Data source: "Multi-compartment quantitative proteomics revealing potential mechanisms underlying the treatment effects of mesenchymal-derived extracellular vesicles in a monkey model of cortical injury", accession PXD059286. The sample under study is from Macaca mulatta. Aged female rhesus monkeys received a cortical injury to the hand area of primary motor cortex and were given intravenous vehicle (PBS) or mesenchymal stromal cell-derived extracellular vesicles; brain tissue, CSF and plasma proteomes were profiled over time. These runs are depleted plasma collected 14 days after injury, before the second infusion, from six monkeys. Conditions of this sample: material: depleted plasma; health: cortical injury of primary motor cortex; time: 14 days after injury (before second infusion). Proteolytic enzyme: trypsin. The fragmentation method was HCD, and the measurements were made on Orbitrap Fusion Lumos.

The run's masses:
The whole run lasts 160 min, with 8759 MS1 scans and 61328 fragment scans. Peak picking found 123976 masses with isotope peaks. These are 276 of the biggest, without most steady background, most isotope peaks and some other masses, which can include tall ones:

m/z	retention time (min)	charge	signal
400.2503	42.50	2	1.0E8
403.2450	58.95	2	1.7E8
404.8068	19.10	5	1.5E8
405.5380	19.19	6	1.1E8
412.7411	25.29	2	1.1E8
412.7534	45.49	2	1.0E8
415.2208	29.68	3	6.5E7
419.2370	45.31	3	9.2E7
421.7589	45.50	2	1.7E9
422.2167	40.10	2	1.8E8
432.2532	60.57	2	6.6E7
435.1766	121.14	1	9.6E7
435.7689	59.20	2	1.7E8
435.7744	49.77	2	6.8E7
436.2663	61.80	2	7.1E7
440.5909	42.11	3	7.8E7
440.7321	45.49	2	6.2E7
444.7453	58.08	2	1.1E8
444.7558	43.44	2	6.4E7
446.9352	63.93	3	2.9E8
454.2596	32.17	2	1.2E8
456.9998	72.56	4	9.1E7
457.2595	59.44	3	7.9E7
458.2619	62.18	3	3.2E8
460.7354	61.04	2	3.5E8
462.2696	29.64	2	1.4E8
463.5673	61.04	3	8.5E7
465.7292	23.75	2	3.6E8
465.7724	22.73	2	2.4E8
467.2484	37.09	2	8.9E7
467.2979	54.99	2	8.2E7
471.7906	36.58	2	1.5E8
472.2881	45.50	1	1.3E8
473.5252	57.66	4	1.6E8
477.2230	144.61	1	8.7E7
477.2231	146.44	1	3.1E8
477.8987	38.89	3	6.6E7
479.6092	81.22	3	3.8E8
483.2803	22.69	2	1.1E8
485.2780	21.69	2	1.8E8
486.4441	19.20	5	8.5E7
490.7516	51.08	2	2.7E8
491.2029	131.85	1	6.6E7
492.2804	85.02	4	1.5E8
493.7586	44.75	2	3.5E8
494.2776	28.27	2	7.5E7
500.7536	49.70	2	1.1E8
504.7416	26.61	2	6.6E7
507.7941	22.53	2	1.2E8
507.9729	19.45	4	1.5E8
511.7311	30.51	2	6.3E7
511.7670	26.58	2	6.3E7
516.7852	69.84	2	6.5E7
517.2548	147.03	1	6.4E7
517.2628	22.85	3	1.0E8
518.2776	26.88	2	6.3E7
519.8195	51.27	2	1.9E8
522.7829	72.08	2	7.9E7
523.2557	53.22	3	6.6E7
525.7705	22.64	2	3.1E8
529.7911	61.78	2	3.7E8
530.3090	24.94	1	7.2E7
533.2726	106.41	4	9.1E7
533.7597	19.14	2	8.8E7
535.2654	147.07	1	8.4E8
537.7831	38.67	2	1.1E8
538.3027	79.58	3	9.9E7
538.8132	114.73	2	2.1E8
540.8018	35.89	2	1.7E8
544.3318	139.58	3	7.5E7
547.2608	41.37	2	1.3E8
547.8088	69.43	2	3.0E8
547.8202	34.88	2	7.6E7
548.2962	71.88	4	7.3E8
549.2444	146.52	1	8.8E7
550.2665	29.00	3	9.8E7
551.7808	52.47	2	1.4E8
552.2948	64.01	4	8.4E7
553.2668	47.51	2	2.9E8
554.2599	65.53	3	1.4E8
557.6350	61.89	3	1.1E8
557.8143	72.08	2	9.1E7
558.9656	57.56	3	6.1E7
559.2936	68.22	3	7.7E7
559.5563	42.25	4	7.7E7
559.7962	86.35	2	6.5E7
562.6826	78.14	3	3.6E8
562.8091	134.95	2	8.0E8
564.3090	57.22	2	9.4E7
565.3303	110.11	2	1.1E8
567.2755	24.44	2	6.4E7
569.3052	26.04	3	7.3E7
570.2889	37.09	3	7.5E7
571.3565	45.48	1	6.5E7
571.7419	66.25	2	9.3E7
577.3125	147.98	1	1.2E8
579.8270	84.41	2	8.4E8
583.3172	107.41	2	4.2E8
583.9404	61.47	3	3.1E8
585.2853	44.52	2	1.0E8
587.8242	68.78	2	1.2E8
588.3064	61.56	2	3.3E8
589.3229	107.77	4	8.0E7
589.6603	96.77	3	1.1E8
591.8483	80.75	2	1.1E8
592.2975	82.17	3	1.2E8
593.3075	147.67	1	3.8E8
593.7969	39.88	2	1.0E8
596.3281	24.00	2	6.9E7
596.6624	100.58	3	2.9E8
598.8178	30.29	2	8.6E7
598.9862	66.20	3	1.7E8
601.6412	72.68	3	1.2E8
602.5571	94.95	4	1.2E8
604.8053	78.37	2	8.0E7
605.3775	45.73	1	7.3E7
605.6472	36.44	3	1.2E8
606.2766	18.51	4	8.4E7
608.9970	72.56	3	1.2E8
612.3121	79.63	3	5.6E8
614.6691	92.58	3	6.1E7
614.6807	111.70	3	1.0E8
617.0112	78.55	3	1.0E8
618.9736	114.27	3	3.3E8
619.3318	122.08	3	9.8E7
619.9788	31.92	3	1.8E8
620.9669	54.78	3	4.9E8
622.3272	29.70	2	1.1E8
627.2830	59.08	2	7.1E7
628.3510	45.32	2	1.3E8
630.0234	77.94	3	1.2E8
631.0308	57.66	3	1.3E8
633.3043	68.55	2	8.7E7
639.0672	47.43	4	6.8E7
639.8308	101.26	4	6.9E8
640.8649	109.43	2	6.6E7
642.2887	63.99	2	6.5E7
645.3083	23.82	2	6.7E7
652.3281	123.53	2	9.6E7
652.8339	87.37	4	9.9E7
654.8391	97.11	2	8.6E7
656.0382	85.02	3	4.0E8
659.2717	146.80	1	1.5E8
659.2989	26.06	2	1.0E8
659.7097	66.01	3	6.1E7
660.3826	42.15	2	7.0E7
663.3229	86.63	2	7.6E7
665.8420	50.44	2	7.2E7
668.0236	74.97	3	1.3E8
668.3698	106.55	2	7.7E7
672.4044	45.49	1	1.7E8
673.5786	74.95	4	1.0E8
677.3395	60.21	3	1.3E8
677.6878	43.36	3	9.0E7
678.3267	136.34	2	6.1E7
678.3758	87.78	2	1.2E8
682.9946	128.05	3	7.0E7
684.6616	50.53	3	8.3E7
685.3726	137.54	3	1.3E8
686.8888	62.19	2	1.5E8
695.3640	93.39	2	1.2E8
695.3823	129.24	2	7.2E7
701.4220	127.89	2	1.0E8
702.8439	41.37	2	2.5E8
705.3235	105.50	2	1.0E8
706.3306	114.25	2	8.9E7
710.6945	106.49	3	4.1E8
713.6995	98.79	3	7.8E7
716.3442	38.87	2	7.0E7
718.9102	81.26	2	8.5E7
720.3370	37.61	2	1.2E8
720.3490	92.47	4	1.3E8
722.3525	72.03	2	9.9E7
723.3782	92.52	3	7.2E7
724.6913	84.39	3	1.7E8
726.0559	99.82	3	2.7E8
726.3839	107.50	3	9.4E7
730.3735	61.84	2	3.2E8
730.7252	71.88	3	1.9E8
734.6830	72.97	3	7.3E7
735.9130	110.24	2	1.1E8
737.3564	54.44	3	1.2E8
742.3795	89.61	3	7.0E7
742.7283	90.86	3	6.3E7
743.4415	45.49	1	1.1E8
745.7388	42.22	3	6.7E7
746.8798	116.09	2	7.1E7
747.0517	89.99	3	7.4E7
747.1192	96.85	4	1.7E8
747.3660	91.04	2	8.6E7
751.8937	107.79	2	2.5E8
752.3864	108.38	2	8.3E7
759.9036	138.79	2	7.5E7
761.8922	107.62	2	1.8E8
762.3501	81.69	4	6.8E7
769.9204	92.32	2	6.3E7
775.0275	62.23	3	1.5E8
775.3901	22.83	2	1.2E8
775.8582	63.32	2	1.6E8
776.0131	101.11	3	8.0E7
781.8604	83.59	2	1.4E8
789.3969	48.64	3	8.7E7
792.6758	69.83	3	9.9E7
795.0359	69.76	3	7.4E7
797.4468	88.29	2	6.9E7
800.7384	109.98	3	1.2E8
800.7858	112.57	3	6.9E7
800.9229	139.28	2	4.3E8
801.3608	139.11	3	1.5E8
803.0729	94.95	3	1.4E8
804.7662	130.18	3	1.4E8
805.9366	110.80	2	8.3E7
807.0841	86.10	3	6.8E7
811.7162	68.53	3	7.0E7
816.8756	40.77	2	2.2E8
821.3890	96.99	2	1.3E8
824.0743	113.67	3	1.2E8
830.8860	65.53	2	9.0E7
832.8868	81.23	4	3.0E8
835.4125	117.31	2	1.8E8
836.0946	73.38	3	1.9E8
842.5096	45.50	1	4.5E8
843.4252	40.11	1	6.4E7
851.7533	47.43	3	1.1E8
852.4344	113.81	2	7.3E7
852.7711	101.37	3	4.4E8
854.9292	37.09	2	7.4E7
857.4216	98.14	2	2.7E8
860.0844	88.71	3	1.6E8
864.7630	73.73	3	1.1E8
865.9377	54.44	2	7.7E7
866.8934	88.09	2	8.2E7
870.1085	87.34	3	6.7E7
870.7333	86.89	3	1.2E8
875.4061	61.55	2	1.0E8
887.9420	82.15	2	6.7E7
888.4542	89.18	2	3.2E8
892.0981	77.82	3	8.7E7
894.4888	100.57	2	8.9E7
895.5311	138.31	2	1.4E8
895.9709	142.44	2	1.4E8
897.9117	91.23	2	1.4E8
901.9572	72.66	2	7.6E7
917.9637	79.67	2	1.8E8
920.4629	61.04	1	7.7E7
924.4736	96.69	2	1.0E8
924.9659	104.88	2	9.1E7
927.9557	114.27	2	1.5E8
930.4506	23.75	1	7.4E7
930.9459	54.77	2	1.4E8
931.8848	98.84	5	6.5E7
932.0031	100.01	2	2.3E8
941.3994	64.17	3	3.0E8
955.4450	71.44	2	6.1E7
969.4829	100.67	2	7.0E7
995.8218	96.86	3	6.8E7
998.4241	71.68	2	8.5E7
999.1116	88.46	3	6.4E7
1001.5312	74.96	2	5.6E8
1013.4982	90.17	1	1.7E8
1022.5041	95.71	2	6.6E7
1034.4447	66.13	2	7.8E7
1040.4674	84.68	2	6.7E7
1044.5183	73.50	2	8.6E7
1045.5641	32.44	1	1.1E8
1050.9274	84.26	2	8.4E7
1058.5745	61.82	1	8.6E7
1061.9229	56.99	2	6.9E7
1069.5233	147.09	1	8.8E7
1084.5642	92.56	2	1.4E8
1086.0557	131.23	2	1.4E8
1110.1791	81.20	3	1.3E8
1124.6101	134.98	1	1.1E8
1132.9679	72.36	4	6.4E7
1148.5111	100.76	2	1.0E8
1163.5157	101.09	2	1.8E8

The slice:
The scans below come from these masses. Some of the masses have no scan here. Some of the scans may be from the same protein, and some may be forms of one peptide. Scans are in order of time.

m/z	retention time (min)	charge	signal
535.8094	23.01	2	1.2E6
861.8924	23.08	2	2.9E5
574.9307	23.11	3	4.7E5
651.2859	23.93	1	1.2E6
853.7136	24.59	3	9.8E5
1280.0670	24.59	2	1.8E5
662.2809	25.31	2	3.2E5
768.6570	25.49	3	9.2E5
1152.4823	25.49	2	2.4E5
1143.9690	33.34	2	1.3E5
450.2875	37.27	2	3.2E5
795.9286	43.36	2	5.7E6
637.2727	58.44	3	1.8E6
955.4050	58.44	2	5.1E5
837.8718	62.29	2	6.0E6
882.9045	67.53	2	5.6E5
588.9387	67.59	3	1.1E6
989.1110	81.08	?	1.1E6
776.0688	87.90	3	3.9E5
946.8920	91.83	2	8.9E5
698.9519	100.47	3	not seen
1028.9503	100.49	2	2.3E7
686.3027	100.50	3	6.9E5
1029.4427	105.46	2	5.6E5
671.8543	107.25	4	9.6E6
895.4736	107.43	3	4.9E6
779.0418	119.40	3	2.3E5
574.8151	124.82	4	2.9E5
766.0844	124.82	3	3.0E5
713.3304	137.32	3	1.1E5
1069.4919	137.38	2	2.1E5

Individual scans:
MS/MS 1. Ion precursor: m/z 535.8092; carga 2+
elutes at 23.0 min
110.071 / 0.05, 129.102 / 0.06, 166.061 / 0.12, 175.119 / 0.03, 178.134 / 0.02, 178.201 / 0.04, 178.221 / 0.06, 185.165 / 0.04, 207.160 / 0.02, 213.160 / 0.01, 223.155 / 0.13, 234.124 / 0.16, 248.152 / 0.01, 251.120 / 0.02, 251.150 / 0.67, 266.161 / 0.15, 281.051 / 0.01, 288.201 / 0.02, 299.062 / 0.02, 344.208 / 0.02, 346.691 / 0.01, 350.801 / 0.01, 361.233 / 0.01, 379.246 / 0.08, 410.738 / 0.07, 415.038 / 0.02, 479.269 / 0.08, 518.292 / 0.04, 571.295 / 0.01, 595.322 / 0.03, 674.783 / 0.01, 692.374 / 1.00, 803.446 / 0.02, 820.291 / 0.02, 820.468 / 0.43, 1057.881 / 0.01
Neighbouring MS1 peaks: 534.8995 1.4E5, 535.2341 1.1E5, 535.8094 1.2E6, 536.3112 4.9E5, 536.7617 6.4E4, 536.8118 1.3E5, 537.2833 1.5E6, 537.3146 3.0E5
Top hit: LHKPGVYTR
Probability correct: 0.99
Peaks accounted for:
- 175.12: y1
- 595.32: y5
- 692.37: y6
- 346.69: y6(2+)
- 820.47: y7
- 410.74: y7(2+)
- 479.27: y8(2+)
- 251.15: b2
- 379.25: b3
- 803.45: y7-17
- 361.23: b3-18
- 223.16: a2
- 266.16: int. HK
- 110.07: immonium H

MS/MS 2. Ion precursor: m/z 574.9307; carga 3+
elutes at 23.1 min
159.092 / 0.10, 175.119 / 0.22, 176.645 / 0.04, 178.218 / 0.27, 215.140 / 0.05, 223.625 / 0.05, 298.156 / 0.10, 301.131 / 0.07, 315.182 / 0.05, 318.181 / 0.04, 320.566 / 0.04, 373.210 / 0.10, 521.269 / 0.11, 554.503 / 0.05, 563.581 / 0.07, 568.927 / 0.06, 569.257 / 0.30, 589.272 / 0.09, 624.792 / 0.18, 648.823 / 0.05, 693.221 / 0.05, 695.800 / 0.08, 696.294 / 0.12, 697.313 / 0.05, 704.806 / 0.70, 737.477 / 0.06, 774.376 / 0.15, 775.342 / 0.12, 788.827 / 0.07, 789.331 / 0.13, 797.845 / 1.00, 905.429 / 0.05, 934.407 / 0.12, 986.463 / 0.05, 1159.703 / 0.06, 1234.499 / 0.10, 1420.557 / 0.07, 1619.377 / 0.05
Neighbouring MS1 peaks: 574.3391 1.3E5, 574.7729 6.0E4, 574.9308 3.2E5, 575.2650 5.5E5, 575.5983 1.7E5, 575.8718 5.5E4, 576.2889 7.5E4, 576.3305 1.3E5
Top hit: KWC[Carbamidomethyl]ATTHNYDRDR
Probability correct: 0.99
Peaks accounted for:
- 175.12: y1
- 223.63: y3(2+)
- 589.27: y9(2+)
- 624.79: y10(2+)
- 704.81: y11(2+)
- 797.85: y12(2+)
- 315.18: b2
- 695.80: y11-18(2+)
- 696.29: y11-17(2+)
- 789.33: y12-17(2+)
- 298.16: b2-17
- 568.93: precursor-18(3+)
- 569.26: precursor-17(3+)
- 159.09: immonium W

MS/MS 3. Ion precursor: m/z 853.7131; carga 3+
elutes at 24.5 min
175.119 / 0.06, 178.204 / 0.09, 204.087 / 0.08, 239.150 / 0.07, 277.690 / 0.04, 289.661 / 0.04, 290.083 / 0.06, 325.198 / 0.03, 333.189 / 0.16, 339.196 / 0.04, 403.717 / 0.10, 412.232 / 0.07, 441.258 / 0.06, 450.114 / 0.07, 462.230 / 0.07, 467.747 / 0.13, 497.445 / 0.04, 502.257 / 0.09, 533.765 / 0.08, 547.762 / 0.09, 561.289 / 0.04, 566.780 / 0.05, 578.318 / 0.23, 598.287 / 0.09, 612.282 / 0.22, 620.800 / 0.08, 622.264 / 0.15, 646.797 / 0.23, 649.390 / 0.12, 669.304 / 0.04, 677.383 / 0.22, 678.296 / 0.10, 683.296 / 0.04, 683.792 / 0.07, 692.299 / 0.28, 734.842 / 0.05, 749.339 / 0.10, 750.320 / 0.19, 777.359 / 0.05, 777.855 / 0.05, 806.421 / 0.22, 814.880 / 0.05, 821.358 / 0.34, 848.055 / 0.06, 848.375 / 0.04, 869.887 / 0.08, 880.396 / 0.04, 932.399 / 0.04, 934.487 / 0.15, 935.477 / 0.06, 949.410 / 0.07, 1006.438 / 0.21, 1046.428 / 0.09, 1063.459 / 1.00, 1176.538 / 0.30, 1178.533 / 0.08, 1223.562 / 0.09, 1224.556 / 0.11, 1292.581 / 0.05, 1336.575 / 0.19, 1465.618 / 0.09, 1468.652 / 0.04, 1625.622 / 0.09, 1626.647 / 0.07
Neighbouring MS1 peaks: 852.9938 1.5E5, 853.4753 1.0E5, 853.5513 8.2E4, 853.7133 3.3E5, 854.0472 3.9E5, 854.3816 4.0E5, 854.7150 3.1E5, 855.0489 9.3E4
Top hit: VRQGHVEQC[Carbamidomethyl]EC[Carbamidomethyl]LGGQAQC[Carbamidomethyl]EGTR
Probability correct: 0.99
Peaks accounted for:
- 175.12: y1
- 333.19: y3
- 462.23: y4
- 622.26: y5
- 750.32: y6
- 821.36: y7
- 949.41: y8
- 1006.44: y9
- 1063.46: y10
- 1176.54: y11
- 1336.58: y12
- 1465.62: y13
- 441.26: b4
- 578.32: b5
- 289.66: b5(2+)
- 677.38: b6
- 339.20: b6(2+)
- 806.42: b7
- 403.72: b7(2+)
- 934.49: b8
- 467.75: b8(2+)
- 547.76: b9(2+)
- 1223.56: b10
- 612.28: b10(2+)
- 692.30: b11(2+)
- 777.36: b13(2+)
- 869.89: b15(2+)
- 932.40: y8-17
- 1046.43: y10-17
- 239.15: b2-17
- 561.29: b5-17
- 683.30: b11-18(2+)
- 683.79: b11-17(2+)
- 649.39: a6
- 290.08: int. C[Carbamidomethyl]E
- 450.11: int. C[Carbamidomethyl]EC[Carbamidomethyl]
- 777.86: b13(2+) iso1
- 1224.56: b10 iso1

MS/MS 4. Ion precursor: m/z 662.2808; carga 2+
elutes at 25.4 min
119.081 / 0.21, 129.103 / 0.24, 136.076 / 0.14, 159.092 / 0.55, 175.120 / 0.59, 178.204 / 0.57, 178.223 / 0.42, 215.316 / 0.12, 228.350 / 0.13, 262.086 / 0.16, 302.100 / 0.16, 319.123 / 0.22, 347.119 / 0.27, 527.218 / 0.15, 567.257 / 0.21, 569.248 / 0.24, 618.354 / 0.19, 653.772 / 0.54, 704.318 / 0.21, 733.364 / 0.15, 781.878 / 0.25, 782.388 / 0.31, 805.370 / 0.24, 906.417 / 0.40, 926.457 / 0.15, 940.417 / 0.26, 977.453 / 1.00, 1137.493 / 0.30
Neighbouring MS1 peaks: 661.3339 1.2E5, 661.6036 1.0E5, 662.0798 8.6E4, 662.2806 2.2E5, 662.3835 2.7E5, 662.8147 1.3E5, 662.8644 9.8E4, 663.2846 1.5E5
Top hit: WC[Carbamidomethyl]ATTHNYDR
Probability correct: 0.99
Peaks accounted for:
- 175.12: y1
- 567.26: y4
- 704.32: y5
- 805.37: y6
- 906.42: y7
- 977.45: y8
- 1137.49: y9
- 569.25: y9(2+)
- 347.12: b2
- 319.12: a2
- 653.77: precursor-17(2+)
- 136.08: immonium Y
- 159.09: immonium W

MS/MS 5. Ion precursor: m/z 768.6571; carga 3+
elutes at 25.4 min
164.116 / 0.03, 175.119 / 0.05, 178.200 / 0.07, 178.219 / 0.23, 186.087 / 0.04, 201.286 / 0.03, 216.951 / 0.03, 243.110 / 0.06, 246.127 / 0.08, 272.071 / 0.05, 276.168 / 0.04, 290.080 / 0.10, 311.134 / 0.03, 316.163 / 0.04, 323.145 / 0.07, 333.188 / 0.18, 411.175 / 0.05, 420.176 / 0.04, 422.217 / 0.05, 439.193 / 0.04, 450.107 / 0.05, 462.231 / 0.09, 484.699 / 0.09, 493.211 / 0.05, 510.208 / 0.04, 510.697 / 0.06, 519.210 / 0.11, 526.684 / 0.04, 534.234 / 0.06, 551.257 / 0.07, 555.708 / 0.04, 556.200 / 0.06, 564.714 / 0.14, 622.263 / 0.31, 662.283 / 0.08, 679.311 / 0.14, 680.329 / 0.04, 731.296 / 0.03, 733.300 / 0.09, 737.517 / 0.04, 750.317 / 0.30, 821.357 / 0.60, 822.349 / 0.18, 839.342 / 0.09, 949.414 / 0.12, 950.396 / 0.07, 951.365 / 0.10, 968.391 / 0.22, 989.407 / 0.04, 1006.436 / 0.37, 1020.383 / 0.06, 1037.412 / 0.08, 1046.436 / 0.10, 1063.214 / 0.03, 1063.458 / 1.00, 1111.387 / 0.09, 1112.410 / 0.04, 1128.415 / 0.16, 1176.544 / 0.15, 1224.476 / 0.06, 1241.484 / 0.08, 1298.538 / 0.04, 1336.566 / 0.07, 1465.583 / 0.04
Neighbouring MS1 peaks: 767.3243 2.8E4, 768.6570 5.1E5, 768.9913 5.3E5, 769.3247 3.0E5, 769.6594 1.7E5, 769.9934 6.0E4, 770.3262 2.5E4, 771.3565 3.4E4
Compared with scan 3, the neutral mass is about 255.17 Da lighter. Shared peaks include that scan's y5, y6, y7, y8, y9, y10, y11 and y12. Moved by the same mass: that scan's b4 to 186.09 (b2 here), b5 to 323.15 (b3 here), b6 to 422.22 (b4 here), b7 to 551.26 (b5 here), b8 to 679.31 (b6 here).
Top hit: QGHVEQC[Carbamidomethyl]EC[Carbamidomethyl]LGGQAQC[Carbamidomethyl]EGTR
Probability correct: 0.99
Peaks accounted for:
- 175.12: y1
- 276.17: y2
- 333.19: y3
- 462.23: y4
- 622.26: y5
- 750.32: y6
- 821.36: y7
- 949.41: y8
- 1006.44: y9
- 1063.46: y10
- 1176.54: y11
- 1336.57: y12
- 186.09: b2
- 323.15: b3
- 422.22: b4
- 551.26: b5
- 679.31: b6
- 839.34: b7
- 420.18: b7(2+)
- 968.39: b8
- 484.70: b8(2+)
- 1128.42: b9
- 564.71: b9(2+)
- 1298.54: b11
- 316.16: y3-17
- 989.41: y9-17
- 1046.44: y10-17
- 534.23: b5-17
- 662.28: b6-17
- 951.37: b8-17
- 1111.39: b9-17
- 555.71: b9-18(2+)
- 556.20: b9-17(2+)
- 1224.48: b10-17
- 1465.58: b13-18
- 243.11: int. GGQ
- 272.07: int. C[Carbamidomethyl]E-18
- 290.08: int. C[Carbamidomethyl]E
- 450.11: int. C[Carbamidomethyl]EC[Carbamidomethyl]

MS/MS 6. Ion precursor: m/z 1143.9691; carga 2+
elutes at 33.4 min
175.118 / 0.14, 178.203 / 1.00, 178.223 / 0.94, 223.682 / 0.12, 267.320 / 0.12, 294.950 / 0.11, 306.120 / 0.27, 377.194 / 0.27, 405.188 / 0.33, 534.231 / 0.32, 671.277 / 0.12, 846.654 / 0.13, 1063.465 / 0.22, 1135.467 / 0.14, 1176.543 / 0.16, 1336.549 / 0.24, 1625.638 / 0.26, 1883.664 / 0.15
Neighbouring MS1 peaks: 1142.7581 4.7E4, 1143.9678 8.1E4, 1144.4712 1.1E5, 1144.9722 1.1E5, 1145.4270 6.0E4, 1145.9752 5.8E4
Against scan 5, the neutral mass is about 17.03 Da lighter. Recurring here: that scan's y1, y10, y11 and y12. Shifted by that mass: that scan's b3 to 306.12, b4 to 405.19, b5 to 534.23.
Top hit: [Gln->pyro-Glu]-QGHVEQC[Carbamidomethyl]EC[Carbamidomethyl]LGGQAQC[Carbamidomethyl]EGTR
Probability correct: 0.90
Peaks accounted for:
- 175.12: y1
- 1063.47: y10
- 1176.54: y11
- 1336.55: y12
- 1625.64: y14
- 306.12: b3
- 405.19: b4
- 534.23: b5
- 377.19: a4
- 1135.47: precursor-17(2+)

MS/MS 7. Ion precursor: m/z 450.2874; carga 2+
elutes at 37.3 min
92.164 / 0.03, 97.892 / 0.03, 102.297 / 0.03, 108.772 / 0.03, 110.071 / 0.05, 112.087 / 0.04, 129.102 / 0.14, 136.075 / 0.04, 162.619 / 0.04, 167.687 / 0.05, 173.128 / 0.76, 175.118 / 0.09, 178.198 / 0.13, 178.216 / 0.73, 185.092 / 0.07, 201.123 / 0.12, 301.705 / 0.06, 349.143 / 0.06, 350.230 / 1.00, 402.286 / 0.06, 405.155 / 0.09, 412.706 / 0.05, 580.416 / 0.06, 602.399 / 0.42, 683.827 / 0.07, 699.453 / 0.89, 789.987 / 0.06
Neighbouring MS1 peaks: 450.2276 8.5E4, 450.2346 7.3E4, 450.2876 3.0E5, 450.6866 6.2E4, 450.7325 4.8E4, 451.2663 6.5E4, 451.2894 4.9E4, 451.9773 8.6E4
Top hit: SLPSLVKR
Probability correct: 0.90
Peaks accounted for:
- 175.12: y1
- 402.29: y3
- 602.40: y5
- 301.71: y5(2+)
- 699.45: y6
- 350.23: y6(2+)
- 201.12: b2
- 173.13: a2
- 185.09: int. PS
- 112.09: immonium R-17

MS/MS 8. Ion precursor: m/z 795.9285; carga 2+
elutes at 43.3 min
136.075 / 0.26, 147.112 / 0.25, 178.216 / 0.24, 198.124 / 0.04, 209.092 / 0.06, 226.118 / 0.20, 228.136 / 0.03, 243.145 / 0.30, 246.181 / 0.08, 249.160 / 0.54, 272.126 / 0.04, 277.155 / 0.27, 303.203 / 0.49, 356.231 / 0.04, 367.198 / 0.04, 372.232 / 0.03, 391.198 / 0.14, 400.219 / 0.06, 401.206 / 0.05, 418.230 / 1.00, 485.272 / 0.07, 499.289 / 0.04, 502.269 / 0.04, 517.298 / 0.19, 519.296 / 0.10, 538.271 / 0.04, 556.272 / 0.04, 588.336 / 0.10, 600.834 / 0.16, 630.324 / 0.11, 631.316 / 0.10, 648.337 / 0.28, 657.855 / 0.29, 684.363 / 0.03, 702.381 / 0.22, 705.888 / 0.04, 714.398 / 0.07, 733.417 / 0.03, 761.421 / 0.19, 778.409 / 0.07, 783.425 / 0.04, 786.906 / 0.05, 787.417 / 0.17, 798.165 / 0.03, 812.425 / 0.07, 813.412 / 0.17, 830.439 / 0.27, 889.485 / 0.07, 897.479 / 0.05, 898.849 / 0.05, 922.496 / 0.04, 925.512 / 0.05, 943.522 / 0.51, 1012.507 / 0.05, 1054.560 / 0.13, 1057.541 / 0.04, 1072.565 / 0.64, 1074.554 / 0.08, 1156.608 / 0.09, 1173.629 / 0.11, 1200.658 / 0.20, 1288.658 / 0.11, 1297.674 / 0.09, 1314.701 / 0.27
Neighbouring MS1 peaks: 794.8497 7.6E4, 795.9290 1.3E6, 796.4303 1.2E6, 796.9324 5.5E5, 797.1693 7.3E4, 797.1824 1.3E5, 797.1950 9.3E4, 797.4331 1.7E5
Top hit: GAGIKQIYAGDVDVGK
Probability correct: 0.85
Could also be: GAGIKQIYAGDVDGVK - 0.05
These differ by one swap of neighbours.
Fragments explained for the leading candidate:
- 147.11: y1
- 303.20: y3
- 418.23: y4
- 517.30: y5
- 1074.55: b11
- 1173.63: b12
- 1288.66: b13
- 400.22: y4-18
- 401.21: y4-17
- 499.29: y5-18
- 1057.54: b11-17
- 1156.61: b12-17
- 787.42: precursor-17(2+)
- 272.13: int. GDV
- 136.08: immonium Y

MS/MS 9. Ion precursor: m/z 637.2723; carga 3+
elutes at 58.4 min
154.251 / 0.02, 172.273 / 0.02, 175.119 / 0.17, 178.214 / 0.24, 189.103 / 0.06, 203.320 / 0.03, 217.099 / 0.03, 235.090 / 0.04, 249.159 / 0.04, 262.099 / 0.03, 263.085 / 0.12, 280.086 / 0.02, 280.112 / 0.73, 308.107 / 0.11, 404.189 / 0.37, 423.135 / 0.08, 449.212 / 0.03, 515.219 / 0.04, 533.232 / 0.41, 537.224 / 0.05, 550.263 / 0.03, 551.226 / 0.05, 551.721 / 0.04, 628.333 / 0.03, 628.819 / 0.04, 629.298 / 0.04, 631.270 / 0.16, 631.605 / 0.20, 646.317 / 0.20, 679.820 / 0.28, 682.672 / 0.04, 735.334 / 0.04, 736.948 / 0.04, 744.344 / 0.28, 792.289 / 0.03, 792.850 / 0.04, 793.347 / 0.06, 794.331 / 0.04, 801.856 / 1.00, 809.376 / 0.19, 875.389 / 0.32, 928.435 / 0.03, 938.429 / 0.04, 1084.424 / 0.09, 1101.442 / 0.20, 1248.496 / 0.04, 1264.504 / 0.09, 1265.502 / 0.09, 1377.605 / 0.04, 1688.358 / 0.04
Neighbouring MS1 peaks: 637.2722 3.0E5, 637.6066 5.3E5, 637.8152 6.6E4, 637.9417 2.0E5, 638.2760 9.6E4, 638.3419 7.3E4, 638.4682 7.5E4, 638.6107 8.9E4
Top hit: C[Carbamidomethyl]FDETRYEYLEGGDR
Probability correct: 0.99
Peaks accounted for:
- 175.12: y1
- 404.19: y4
- 533.23: y5
- 646.32: y6
- 809.38: y7
- 938.43: y8
- 629.30: y10(2+)
- 679.82: y11(2+)
- 744.34: y12(2+)
- 801.86: y13(2+)
- 875.39: y14(2+)
- 308.11: b2
- 423.14: b3
- 1101.44: b8
- 551.23: b8(2+)
- 1264.50: b9
- 515.22: y5-18
- 735.33: y12-18(2+)
- 792.85: y13-18(2+)
- 793.35: y13-17(2+)
- 792.29: b6-17
- 1084.42: b8-17
- 280.11: a2
- 631.27: precursor-18(3+)
- 631.61: precursor-17(3+)
- 449.21: int. RYE
- 550.26: int. ETRY
- 1265.50: b9 iso1

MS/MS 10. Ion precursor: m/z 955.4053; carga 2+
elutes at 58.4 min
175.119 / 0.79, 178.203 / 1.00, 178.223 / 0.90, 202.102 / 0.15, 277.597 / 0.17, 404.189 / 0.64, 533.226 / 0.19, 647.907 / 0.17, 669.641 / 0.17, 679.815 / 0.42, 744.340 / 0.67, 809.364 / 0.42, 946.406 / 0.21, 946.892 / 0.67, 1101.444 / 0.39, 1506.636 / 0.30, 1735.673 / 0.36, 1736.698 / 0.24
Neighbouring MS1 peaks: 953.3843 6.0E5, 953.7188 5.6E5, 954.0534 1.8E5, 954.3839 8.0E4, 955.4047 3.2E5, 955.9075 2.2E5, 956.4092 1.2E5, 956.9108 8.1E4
Same neutral mass as scan 9, at another charge and at about the same time. Shared peaks include scan 9's b8, y1, y4, y5, y7, y11(2+) and y12(2+).
Top hit: C[Carbamidomethyl]FDETRYEYLEGGDR
Probability correct: 0.90
Peaks accounted for:
- 175.12: y1
- 404.19: y4
- 533.23: y5
- 809.36: y7
- 679.82: y11(2+)
- 744.34: y12(2+)
- 1101.44: b8
- 1506.64: b11
- 1735.67: b14
- 946.41: precursor-18(2+)
- 946.89: precursor-17(2+)

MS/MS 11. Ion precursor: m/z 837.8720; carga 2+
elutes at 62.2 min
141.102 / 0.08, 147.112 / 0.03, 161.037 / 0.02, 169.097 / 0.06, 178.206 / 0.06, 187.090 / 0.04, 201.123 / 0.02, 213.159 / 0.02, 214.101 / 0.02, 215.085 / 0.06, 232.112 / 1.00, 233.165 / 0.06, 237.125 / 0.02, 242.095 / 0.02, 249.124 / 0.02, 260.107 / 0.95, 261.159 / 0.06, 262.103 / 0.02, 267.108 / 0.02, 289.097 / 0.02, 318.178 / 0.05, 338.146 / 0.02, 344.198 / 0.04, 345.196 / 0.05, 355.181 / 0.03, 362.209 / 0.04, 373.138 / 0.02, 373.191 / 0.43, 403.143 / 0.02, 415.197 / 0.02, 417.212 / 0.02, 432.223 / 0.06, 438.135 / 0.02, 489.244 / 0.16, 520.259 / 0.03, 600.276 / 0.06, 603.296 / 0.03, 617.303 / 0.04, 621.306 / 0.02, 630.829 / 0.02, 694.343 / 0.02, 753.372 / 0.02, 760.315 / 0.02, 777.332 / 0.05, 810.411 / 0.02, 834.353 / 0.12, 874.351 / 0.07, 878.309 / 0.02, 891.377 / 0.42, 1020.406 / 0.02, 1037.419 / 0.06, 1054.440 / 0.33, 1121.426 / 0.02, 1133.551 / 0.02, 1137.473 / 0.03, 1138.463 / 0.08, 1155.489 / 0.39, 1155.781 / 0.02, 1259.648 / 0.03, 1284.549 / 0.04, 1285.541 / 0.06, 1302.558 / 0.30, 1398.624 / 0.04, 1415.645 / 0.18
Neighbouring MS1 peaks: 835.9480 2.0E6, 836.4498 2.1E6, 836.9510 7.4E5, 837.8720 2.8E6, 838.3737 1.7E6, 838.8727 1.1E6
Top hit: C[Carbamidomethyl]VLFTYGGC[Carbamidomethyl]QGNGNK
Probability correct: 0.99
Peaks accounted for:
- 147.11: y1
- 261.16: y2
- 318.18: y3
- 432.22: y4
- 489.24: y5
- 617.30: y6
- 777.33: y7
- 834.35: y8
- 891.38: y9
- 1054.44: y10
- 1155.49: y11
- 1302.56: y12
- 1415.65: y13
- 260.11: b2
- 373.19: b3
- 520.26: b4
- 621.31: b5
- 415.20: y4-17
- 600.28: y6-17
- 760.32: y7-17
- 874.35: y9-17
- 1037.42: y10-17
- 1137.47: y11-18
- 1138.46: y11-17
- 1284.55: y12-18
- 1285.54: y12-17
- 1398.62: y13-17
- 242.10: b2-18
- 355.18: b3-18
- 603.30: b5-18
- 232.11: a2
- 345.20: a3
- 213.16: int. VL
- 249.12: int. FT
- 289.10: int. C[Carbamidomethyl]Q
- 344.20: int. LFT-18
- 362.21: int. LFT
- 403.14: int. GGC[Carbamidomethyl]Q

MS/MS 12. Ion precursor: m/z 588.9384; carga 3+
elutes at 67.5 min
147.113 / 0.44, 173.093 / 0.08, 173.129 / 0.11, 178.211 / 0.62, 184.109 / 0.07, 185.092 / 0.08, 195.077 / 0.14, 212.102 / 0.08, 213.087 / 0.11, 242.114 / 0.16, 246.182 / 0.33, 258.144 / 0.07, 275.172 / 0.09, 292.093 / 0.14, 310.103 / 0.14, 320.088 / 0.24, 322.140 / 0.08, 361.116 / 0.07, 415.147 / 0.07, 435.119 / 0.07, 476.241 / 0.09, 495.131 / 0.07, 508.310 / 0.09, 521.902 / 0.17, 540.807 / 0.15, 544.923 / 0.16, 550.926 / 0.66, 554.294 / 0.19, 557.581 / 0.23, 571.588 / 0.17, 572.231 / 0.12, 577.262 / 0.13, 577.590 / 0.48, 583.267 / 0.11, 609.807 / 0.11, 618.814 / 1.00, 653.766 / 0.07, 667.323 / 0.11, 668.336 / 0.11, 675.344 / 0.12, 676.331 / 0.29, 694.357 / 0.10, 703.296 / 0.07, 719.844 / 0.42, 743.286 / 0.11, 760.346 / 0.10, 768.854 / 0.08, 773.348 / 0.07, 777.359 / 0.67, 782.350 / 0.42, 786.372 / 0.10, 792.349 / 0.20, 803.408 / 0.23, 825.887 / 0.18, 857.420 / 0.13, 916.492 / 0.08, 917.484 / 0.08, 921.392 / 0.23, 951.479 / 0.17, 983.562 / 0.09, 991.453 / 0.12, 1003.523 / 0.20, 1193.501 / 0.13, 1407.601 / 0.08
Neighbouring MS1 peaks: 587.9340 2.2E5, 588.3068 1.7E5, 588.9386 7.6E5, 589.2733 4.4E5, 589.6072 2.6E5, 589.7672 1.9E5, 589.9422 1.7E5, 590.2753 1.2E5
Top hit: NPDSDERPWC[Carbamidomethyl]YVVK
Probability correct: 0.99
Peaks accounted for:
- 147.11: y1
- 246.18: y2
- 173.13: y3(2+)
- 508.31: y4
- 668.34: y5
- 951.48: y7
- 476.24: y7(2+)
- 554.29: y8(2+)
- 618.81: y9(2+)
- 676.33: y10(2+)
- 719.84: y11(2+)
- 777.36: y12(2+)
- 825.89: y13(2+)
- 550.93: y13(3+)
- 212.10: b2
- 609.81: y9-18(2+)
- 667.32: y10-18(2+)
- 768.85: y12-17(2+)
- 195.08: b2-17
- 310.10: b3-17
- 184.11: a2
- 583.27: precursor-17(3+)
- 185.09: int. PD-28
- 213.09: int. PD
- 415.15: int. PDSD

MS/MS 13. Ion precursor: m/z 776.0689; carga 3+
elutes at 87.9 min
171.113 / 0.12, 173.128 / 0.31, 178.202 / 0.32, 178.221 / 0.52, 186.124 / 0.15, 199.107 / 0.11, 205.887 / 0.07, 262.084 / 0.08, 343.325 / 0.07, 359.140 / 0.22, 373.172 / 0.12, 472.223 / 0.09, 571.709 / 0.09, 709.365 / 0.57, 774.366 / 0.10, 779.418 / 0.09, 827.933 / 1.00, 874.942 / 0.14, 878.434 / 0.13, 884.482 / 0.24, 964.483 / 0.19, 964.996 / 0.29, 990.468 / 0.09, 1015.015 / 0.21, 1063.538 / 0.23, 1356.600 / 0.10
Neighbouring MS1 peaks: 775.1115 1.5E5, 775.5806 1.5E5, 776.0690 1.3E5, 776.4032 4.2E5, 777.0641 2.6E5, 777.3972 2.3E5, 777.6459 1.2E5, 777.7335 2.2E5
Top hit: SLPTC[Carbamidomethyl]LPEC[Carbamidomethyl]GQPSRSLPSLVK
Probability correct: 0.90
Peaks accounted for:
- 779.42: y14(2+)
- 827.93: y15(2+)
- 884.48: y16(2+)
- 964.48: y17(2+)
- 1015.02: y18(2+)
- 1063.54: y19(2+)
- 709.37: y19(3+)
- 173.13: a2
- 171.11: int. PT-28
- 199.11: int. PT
- 262.08: int. TC[Carbamidomethyl]
- 359.14: int. PTC[Carbamidomethyl]
- 472.22: int. LPTC[Carbamidomethyl]

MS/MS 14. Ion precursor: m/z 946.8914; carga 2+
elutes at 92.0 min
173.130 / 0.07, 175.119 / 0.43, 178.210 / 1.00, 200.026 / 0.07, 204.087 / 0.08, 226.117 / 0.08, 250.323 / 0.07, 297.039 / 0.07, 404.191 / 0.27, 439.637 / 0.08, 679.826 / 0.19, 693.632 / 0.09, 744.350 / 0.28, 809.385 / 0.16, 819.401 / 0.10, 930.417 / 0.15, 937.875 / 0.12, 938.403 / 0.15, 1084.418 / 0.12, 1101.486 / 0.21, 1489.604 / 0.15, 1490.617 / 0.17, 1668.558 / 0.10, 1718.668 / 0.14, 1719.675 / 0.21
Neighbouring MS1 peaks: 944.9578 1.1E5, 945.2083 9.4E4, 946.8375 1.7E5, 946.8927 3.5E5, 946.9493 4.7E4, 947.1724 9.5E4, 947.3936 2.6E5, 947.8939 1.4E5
Against scan 9, the neutral mass is about 17.03 Da lighter. The peaks in common include that scan's y1, y4, y7, y11(2+) and y12(2+). Moved by the same mass: scan 9's b8 to 1084.42.
Top hit: C[Pyro-carbamidomethyl]FDETRYEYLEGGDR
Probability correct: 0.70
Peaks accounted for:
- 175.12: y1
- 404.19: y4
- 809.39: y7
- 1101.49: y9
- 679.83: y11(2+)
- 744.35: y12(2+)
- 1084.42: b8
- 1489.60: b11
- 1718.67: b14
- 937.88: precursor-18(2+)
- 1490.62: b11 iso1
- 1719.68: b14 iso1

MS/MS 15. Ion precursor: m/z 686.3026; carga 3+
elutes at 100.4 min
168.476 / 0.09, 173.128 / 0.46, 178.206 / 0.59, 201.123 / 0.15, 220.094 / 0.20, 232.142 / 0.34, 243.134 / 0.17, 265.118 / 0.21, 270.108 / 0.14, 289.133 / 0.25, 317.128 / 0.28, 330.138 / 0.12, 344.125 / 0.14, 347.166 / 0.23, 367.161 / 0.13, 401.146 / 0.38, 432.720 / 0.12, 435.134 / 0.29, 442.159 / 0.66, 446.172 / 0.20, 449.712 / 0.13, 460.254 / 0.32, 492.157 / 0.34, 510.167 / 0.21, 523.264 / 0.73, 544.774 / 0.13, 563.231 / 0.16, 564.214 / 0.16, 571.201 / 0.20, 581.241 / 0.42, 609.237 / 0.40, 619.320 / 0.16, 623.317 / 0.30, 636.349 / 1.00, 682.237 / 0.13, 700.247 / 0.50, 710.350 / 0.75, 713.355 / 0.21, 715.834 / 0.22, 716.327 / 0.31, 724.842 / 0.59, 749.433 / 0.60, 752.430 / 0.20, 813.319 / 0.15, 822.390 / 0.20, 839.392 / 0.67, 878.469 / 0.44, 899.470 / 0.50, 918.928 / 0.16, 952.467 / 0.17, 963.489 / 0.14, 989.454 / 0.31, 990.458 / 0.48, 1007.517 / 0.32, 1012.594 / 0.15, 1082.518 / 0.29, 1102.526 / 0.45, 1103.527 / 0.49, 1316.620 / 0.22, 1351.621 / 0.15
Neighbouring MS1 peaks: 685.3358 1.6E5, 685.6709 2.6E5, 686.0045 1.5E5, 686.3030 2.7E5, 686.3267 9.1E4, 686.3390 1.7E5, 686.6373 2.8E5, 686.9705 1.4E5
Top hit: EYC[Carbamidomethyl]GVPGDGDEELLRFSN
Probability correct: 0.99
Peaks accounted for:
- 220.09: y2
- 367.16: y3
- 523.26: y4
- 636.35: y5
- 749.43: y6
- 878.47: y7
- 1007.52: y8
- 1351.62: y12
- 724.84: y13(2+)
- 510.17: b4
- 609.24: b5
- 619.32: y5-17
- 715.83: y13-18(2+)
- 716.33: y13-17(2+)
- 435.13: b3-18
- 492.16: b4-18
- 265.12: a2
- 581.24: a5
- 270.11: int. PGD
- 317.13: int. C[Carbamidomethyl]GV
- 442.16: int. PGDGD
- 571.20: int. PGDGDE

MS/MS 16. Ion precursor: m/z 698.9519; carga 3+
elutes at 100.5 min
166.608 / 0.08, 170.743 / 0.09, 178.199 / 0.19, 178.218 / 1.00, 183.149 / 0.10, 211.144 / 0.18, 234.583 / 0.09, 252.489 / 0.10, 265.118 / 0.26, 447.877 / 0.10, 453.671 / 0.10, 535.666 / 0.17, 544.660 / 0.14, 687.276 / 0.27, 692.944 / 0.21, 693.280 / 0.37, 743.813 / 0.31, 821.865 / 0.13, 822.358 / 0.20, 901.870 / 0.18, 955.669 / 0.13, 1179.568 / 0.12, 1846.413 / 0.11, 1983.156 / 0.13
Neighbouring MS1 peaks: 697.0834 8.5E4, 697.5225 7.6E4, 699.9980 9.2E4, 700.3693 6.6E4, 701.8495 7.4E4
Top hit: EYC[Carbamidomethyl]GVPGDGDEELLRFSN plus a calcium ion in place of two protons (+37.947 Da), site not determined
Probability correct: 0.40
Peaks accounted for:
- 1179.57: y10
- 743.81: y13(2+)
- 821.87: y15(2+)
- 901.87: y16(2+)
- 265.12: a2
- 692.94: precursor-18(3+)
- 693.28: precursor-17(3+)

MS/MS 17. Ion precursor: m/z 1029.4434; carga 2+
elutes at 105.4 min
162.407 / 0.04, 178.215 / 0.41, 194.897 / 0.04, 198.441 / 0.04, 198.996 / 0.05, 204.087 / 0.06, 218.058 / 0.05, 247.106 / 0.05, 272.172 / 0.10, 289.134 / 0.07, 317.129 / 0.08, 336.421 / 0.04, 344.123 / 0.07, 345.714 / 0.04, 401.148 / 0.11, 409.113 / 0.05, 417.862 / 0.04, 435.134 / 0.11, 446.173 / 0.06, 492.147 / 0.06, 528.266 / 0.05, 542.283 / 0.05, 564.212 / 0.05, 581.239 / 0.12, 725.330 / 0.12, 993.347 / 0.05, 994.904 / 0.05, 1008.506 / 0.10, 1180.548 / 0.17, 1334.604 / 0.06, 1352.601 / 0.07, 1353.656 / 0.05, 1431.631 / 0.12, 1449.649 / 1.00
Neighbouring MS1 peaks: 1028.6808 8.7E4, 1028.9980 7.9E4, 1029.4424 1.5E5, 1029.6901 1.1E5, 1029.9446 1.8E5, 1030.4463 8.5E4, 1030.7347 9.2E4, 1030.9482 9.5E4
Compared with scan 15, the neutral mass is about 0.99 Da heavier. Moved by the same mass, divided by the ion's charge: that scan's y8 to 1008.51, y12 to 1352.60, y13(2+) to 725.33.
Top hit: EYC[Carbamidomethyl]GVPGDGDEELLRFSN[Deamidated]
Probability correct: 0.55
Peaks accounted for:
- 1008.51: y8
- 1180.55: y10
- 1352.60: y12
- 1449.65: y13
- 725.33: y13(2+)
- 1334.60: y12-18
- 1431.63: y13-18
- 435.13: b3-18
- 218.06: int. C[Carbamidomethyl]G
- 317.13: int. C[Carbamidomethyl]GV

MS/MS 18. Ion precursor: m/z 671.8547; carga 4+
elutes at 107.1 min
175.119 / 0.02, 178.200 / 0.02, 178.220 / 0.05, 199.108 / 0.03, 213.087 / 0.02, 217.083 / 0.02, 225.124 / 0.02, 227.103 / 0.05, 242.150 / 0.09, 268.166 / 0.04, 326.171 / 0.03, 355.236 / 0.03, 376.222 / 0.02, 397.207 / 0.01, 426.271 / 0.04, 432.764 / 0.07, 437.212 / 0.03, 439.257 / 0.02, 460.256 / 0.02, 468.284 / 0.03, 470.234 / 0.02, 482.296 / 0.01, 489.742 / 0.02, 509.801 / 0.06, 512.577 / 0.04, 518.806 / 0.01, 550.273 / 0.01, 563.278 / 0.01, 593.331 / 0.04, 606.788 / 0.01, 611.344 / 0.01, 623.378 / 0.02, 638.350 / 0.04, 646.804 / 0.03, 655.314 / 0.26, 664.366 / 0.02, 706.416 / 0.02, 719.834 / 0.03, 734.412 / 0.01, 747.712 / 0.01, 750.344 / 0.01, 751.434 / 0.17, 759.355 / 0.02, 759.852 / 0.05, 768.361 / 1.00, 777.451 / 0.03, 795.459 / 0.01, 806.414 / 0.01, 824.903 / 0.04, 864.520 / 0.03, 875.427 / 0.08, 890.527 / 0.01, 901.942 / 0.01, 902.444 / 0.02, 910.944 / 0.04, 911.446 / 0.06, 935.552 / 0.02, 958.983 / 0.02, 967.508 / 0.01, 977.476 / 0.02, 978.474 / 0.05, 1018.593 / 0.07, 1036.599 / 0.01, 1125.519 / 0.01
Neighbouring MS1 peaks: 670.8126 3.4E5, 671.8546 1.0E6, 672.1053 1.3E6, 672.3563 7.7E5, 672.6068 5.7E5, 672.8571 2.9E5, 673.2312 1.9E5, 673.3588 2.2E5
Top hit: IQLAPDILATLPEPASPGHQSC[Carbamidomethyl]GRR
Probability correct: 0.99
Peaks accounted for:
- 175.12: y1
- 606.79: y11(2+)
- 655.31: y12(2+)
- 437.21: y12(3+)
- 719.83: y13(2+)
- 768.36: y14(2+)
- 512.58: y14(3+)
- 824.90: y15(2+)
- 550.27: y15(3+)
- 875.43: y16(2+)
- 910.94: y17(2+)
- 242.15: b2
- 355.24: b3
- 426.27: b4
- 638.35: b6
- 751.43: b7
- 864.52: b8
- 935.55: b9
- 1036.60: b10
- 646.80: y12-17(2+)
- 759.36: y14-18(2+)
- 759.85: y14-17(2+)
- 901.94: y17-18(2+)
- 958.98: y18-17(2+)
- 225.12: b2-17
- 734.41: b7-17
- 1018.59: b10-18
- 199.11: int. PE-28
- 213.09: int. PD
- 227.10: int. PE
- 326.17: int. PDI
- 397.21: int. LAPD
- 439.26: int. PDIL
- 611.34: int. PDILAT
- 902.44: y17-18(2+) iso1
- 911.45: y17(2+) iso1

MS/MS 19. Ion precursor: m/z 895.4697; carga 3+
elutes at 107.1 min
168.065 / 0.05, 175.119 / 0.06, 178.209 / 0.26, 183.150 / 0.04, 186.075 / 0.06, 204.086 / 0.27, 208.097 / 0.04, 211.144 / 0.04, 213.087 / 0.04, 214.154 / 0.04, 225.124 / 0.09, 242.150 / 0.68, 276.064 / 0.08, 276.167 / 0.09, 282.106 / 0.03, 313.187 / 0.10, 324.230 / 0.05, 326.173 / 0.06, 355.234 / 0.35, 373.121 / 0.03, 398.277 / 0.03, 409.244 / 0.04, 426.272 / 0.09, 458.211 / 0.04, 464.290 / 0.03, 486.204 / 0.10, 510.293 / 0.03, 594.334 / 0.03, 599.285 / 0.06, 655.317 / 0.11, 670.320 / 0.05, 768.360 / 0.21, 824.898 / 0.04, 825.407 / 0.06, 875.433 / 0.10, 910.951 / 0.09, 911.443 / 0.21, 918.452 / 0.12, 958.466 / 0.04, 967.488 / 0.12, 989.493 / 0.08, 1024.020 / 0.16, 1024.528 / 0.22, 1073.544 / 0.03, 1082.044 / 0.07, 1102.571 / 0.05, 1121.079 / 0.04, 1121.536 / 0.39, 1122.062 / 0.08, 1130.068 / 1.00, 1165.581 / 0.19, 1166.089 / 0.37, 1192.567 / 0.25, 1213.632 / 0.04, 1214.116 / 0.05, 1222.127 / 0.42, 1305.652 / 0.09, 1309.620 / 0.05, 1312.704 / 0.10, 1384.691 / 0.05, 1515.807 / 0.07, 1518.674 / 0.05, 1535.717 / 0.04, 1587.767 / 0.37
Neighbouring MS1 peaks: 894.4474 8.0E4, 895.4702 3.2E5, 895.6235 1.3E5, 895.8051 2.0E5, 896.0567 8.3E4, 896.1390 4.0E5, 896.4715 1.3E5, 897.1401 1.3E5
Same neutral mass as scan 18, at another charge and at about the same time. The peaks in common include scan 18's b3, b4, y1, y12(2+), y14(2+), y15(2+), y16(2+) and y17(2+).
Top hit: IQLAPDILATLPEPASPGHQSC[Carbamidomethyl]GRR
Probability correct: 0.90
Peaks accounted for:
- 175.12: y1
- 1309.62: y12
- 655.32: y12(2+)
- 1535.72: y14
- 768.36: y14(2+)
- 824.90: y15(2+)
- 875.43: y16(2+)
- 910.95: y17(2+)
- 967.49: y18(2+)
- 1024.02: y19(2+)
- 1130.07: y21(2+)
- 1165.58: y22(2+)
- 1222.13: y23(2+)
- 242.15: b2
- 355.23: b3
- 426.27: b4
- 1518.67: y14-17
- 1121.08: y21-18(2+)
- 1213.63: y23-17(2+)
- 225.12: b2-17
- 409.24: b4-17
- 214.15: a2
- 398.28: a4
- 183.15: int. LP-28
- 211.14: int. LP
- 213.09: int. PD
- 313.19: int. QLA
- 326.17: int. PDI
- 510.29: int. PDILA
- 825.41: y15(2+) iso1
- 1024.53: y19(2+) iso1
- 1166.09: y22(2+) iso1

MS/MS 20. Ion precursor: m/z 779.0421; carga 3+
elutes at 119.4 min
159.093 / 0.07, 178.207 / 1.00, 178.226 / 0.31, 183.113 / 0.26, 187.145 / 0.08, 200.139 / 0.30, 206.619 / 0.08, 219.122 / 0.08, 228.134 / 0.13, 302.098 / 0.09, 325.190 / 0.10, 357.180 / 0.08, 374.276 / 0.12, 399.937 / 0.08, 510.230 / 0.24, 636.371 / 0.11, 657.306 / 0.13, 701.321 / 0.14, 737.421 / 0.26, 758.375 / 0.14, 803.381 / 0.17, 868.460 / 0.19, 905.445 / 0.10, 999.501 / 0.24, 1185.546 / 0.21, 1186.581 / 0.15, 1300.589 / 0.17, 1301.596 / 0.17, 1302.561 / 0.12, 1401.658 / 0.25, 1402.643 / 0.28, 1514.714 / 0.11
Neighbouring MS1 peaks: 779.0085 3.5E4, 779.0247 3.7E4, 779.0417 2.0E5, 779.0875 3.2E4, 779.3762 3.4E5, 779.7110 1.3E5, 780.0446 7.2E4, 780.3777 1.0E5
Top hit: unknown

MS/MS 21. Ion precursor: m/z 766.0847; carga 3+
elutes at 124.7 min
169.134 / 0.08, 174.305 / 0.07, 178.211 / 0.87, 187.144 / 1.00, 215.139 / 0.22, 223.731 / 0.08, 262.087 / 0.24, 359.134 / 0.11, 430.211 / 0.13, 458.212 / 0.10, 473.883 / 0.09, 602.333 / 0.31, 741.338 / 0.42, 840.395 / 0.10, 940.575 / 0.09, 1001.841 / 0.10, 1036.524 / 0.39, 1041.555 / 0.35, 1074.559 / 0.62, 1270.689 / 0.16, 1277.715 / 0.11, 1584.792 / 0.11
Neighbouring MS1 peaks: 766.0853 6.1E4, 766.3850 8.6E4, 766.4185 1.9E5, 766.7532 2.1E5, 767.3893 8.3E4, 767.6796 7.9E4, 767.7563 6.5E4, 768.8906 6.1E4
Top hit: TLSDVLQYVKLPVVPHAEC[Carbamidomethyl]K
Probability correct: 0.90
Peaks accounted for:
- 741.34: y6
- 840.40: y7
- 1036.52: y9
- 1277.72: y11
- 1041.56: y18(2+)
- 215.14: b2
- 187.14: a2

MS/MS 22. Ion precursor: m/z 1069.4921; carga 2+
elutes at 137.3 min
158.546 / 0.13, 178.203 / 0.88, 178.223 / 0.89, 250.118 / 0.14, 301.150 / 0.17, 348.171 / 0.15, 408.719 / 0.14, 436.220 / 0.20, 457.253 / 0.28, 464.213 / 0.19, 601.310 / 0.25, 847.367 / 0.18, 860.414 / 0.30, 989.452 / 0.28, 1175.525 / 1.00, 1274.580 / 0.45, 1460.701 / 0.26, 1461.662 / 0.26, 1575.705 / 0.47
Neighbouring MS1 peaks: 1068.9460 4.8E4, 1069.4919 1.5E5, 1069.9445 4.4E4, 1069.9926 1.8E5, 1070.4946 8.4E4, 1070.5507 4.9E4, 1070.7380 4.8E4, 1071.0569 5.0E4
Top hit: VSNYVDWVWEQMGSPQGR
Probability correct: 0.99
Peaks accounted for:
- 457.25: y4
- 601.31: y6
- 860.41: y8
- 989.45: y9
- 1175.53: y10
- 1274.58: y11
- 1460.70: y12
- 1575.71: y13
- 301.15: b3
- 464.21: b4
- 847.37: b7-17
- 436.22: a4

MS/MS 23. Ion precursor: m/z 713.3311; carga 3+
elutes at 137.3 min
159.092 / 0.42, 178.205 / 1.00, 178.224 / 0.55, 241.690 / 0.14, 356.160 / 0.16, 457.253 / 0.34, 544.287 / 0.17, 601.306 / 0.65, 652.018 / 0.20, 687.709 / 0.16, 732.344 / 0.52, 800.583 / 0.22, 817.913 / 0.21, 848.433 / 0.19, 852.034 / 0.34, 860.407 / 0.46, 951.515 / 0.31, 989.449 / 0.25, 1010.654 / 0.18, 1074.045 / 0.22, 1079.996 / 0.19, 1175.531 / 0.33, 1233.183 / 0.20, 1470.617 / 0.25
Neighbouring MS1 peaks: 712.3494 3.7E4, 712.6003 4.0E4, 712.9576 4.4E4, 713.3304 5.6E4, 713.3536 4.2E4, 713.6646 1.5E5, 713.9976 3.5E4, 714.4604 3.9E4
The same neutral mass as scan 22, at another charge and at about the same time. The peaks in common include that scan's y4, y6, y8, y9 and y10.
Top hit: VSNYVDWVWEQMGSPQGR
Probability correct: 0.90
Peaks accounted for:
- 457.25: y4
- 544.29: y5
- 601.31: y6
- 732.34: y7
- 860.41: y8
- 989.45: y9
- 1175.53: y10
- 159.09: immonium W

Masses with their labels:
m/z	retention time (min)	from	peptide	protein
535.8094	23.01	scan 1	LHKPGVYTR	HGFAC
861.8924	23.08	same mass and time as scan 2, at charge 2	KWC[Carbamidomethyl]ATTHNYDRDR	HGFAC
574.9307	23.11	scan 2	KWC[Carbamidomethyl]ATTHNYDRDR	HGFAC
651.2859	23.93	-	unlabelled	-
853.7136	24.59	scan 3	VRQGHVEQC[Carbamidomethyl]EC[Carbamidomethyl]LGGQAQC[Carbamidomethyl]EGTR	HGFAC
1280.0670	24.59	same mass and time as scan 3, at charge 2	VRQGHVEQC[Carbamidomethyl]EC[Carbamidomethyl]LGGQAQC[Carbamidomethyl]EGTR	HGFAC
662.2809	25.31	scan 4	WC[Carbamidomethyl]ATTHNYDR	HGFAC
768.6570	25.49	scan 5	QGHVEQC[Carbamidomethyl]EC[Carbamidomethyl]LGGQAQC[Carbamidomethyl]EGTR	HGFAC
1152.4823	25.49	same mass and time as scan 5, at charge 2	QGHVEQC[Carbamidomethyl]EC[Carbamidomethyl]LGGQAQC[Carbamidomethyl]EGTR	HGFAC
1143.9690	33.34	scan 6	[Gln->pyro-Glu]-QGHVEQC[Carbamidomethyl]EC[Carbamidomethyl]LGGQAQC[Carbamidomethyl]EGTR	HGFAC
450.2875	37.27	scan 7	SLPSLVKR	MASP1
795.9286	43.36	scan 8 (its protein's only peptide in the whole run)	GAGIKQIYAGDVDVGK	CDADC1 (rests on one peptide)
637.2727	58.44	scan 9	C[Carbamidomethyl]FDETRYEYLEGGDR	HGFAC
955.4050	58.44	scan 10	C[Carbamidomethyl]FDETRYEYLEGGDR	HGFAC
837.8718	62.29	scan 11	C[Carbamidomethyl]VLFTYGGC[Carbamidomethyl]QGNGNK	Protein AMBP (G7NG46)
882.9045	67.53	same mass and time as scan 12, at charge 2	NPDSDERPWC[Carbamidomethyl]YVVK	HGFAC
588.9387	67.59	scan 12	NPDSDERPWC[Carbamidomethyl]YVVK	HGFAC
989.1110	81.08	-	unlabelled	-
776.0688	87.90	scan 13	SLPTC[Carbamidomethyl]LPEC[Carbamidomethyl]GQPSRSLPSLVK	MASP1
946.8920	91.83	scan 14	C[Pyro-carbamidomethyl]FDETRYEYLEGGDR (uncertain)	HGFAC, if the peptide is right
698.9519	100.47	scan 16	EYC[Carbamidomethyl]GVPGDGDEELLRFSN with a calcium ion in place of two protons (+37.947 Da) (unlocalised) (only a guess)	Protein AMBP (G7NG46), if the peptide is right
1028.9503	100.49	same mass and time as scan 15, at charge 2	EYC[Carbamidomethyl]GVPGDGDEELLRFSN	Protein AMBP (G7NG46)
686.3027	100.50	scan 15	EYC[Carbamidomethyl]GVPGDGDEELLRFSN	Protein AMBP (G7NG46)
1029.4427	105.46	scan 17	EYC[Carbamidomethyl]GVPGDGDEELLRFSN[Deamidated] (uncertain)	Protein AMBP (G7NG46), if the peptide is right
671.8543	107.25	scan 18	IQLAPDILATLPEPASPGHQSC[Carbamidomethyl]GRR	HGFAC
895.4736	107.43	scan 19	IQLAPDILATLPEPASPGHQSC[Carbamidomethyl]GRR	HGFAC
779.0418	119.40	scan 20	unlabelled	-
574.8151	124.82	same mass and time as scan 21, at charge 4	TLSDVLQYVKLPVVPHAEC[Carbamidomethyl]K	MASP1
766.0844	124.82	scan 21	TLSDVLQYVKLPVVPHAEC[Carbamidomethyl]K	MASP1
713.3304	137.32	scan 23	VSNYVDWVWEQMGSPQGR	MASP1
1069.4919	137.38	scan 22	VSNYVDWVWEQMGSPQGR	MASP1

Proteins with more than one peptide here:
- Scans 1, 2, 3, 4, 5, 6, 9, 10, 12, 18 and 19: 8 peptides of Hepatocyte growth factor activator serine protease (HGFAC, A0A5F7ZAV1). These scans cover residues 126-138, 197-211, 215-236, 335-348, 368-392 and 620-628 of its 650 residues. Scan 14 may belong here too.
- Scans 7, 13, 21, 22 and 23: 4 peptides of Mannan-binding lectin serine protease 1 (MASP1, F7HR39). These scans cover residues 453-474, 637-656 and 729-746 of its 753 residues.
- Scans 11 and 15: 2 peptides of Protein AMBP (EGK_07399, G7NG46). These scans cover residues 312-326 and 335-352 of its 352 residues. Scans 16 and 17 may belong here too.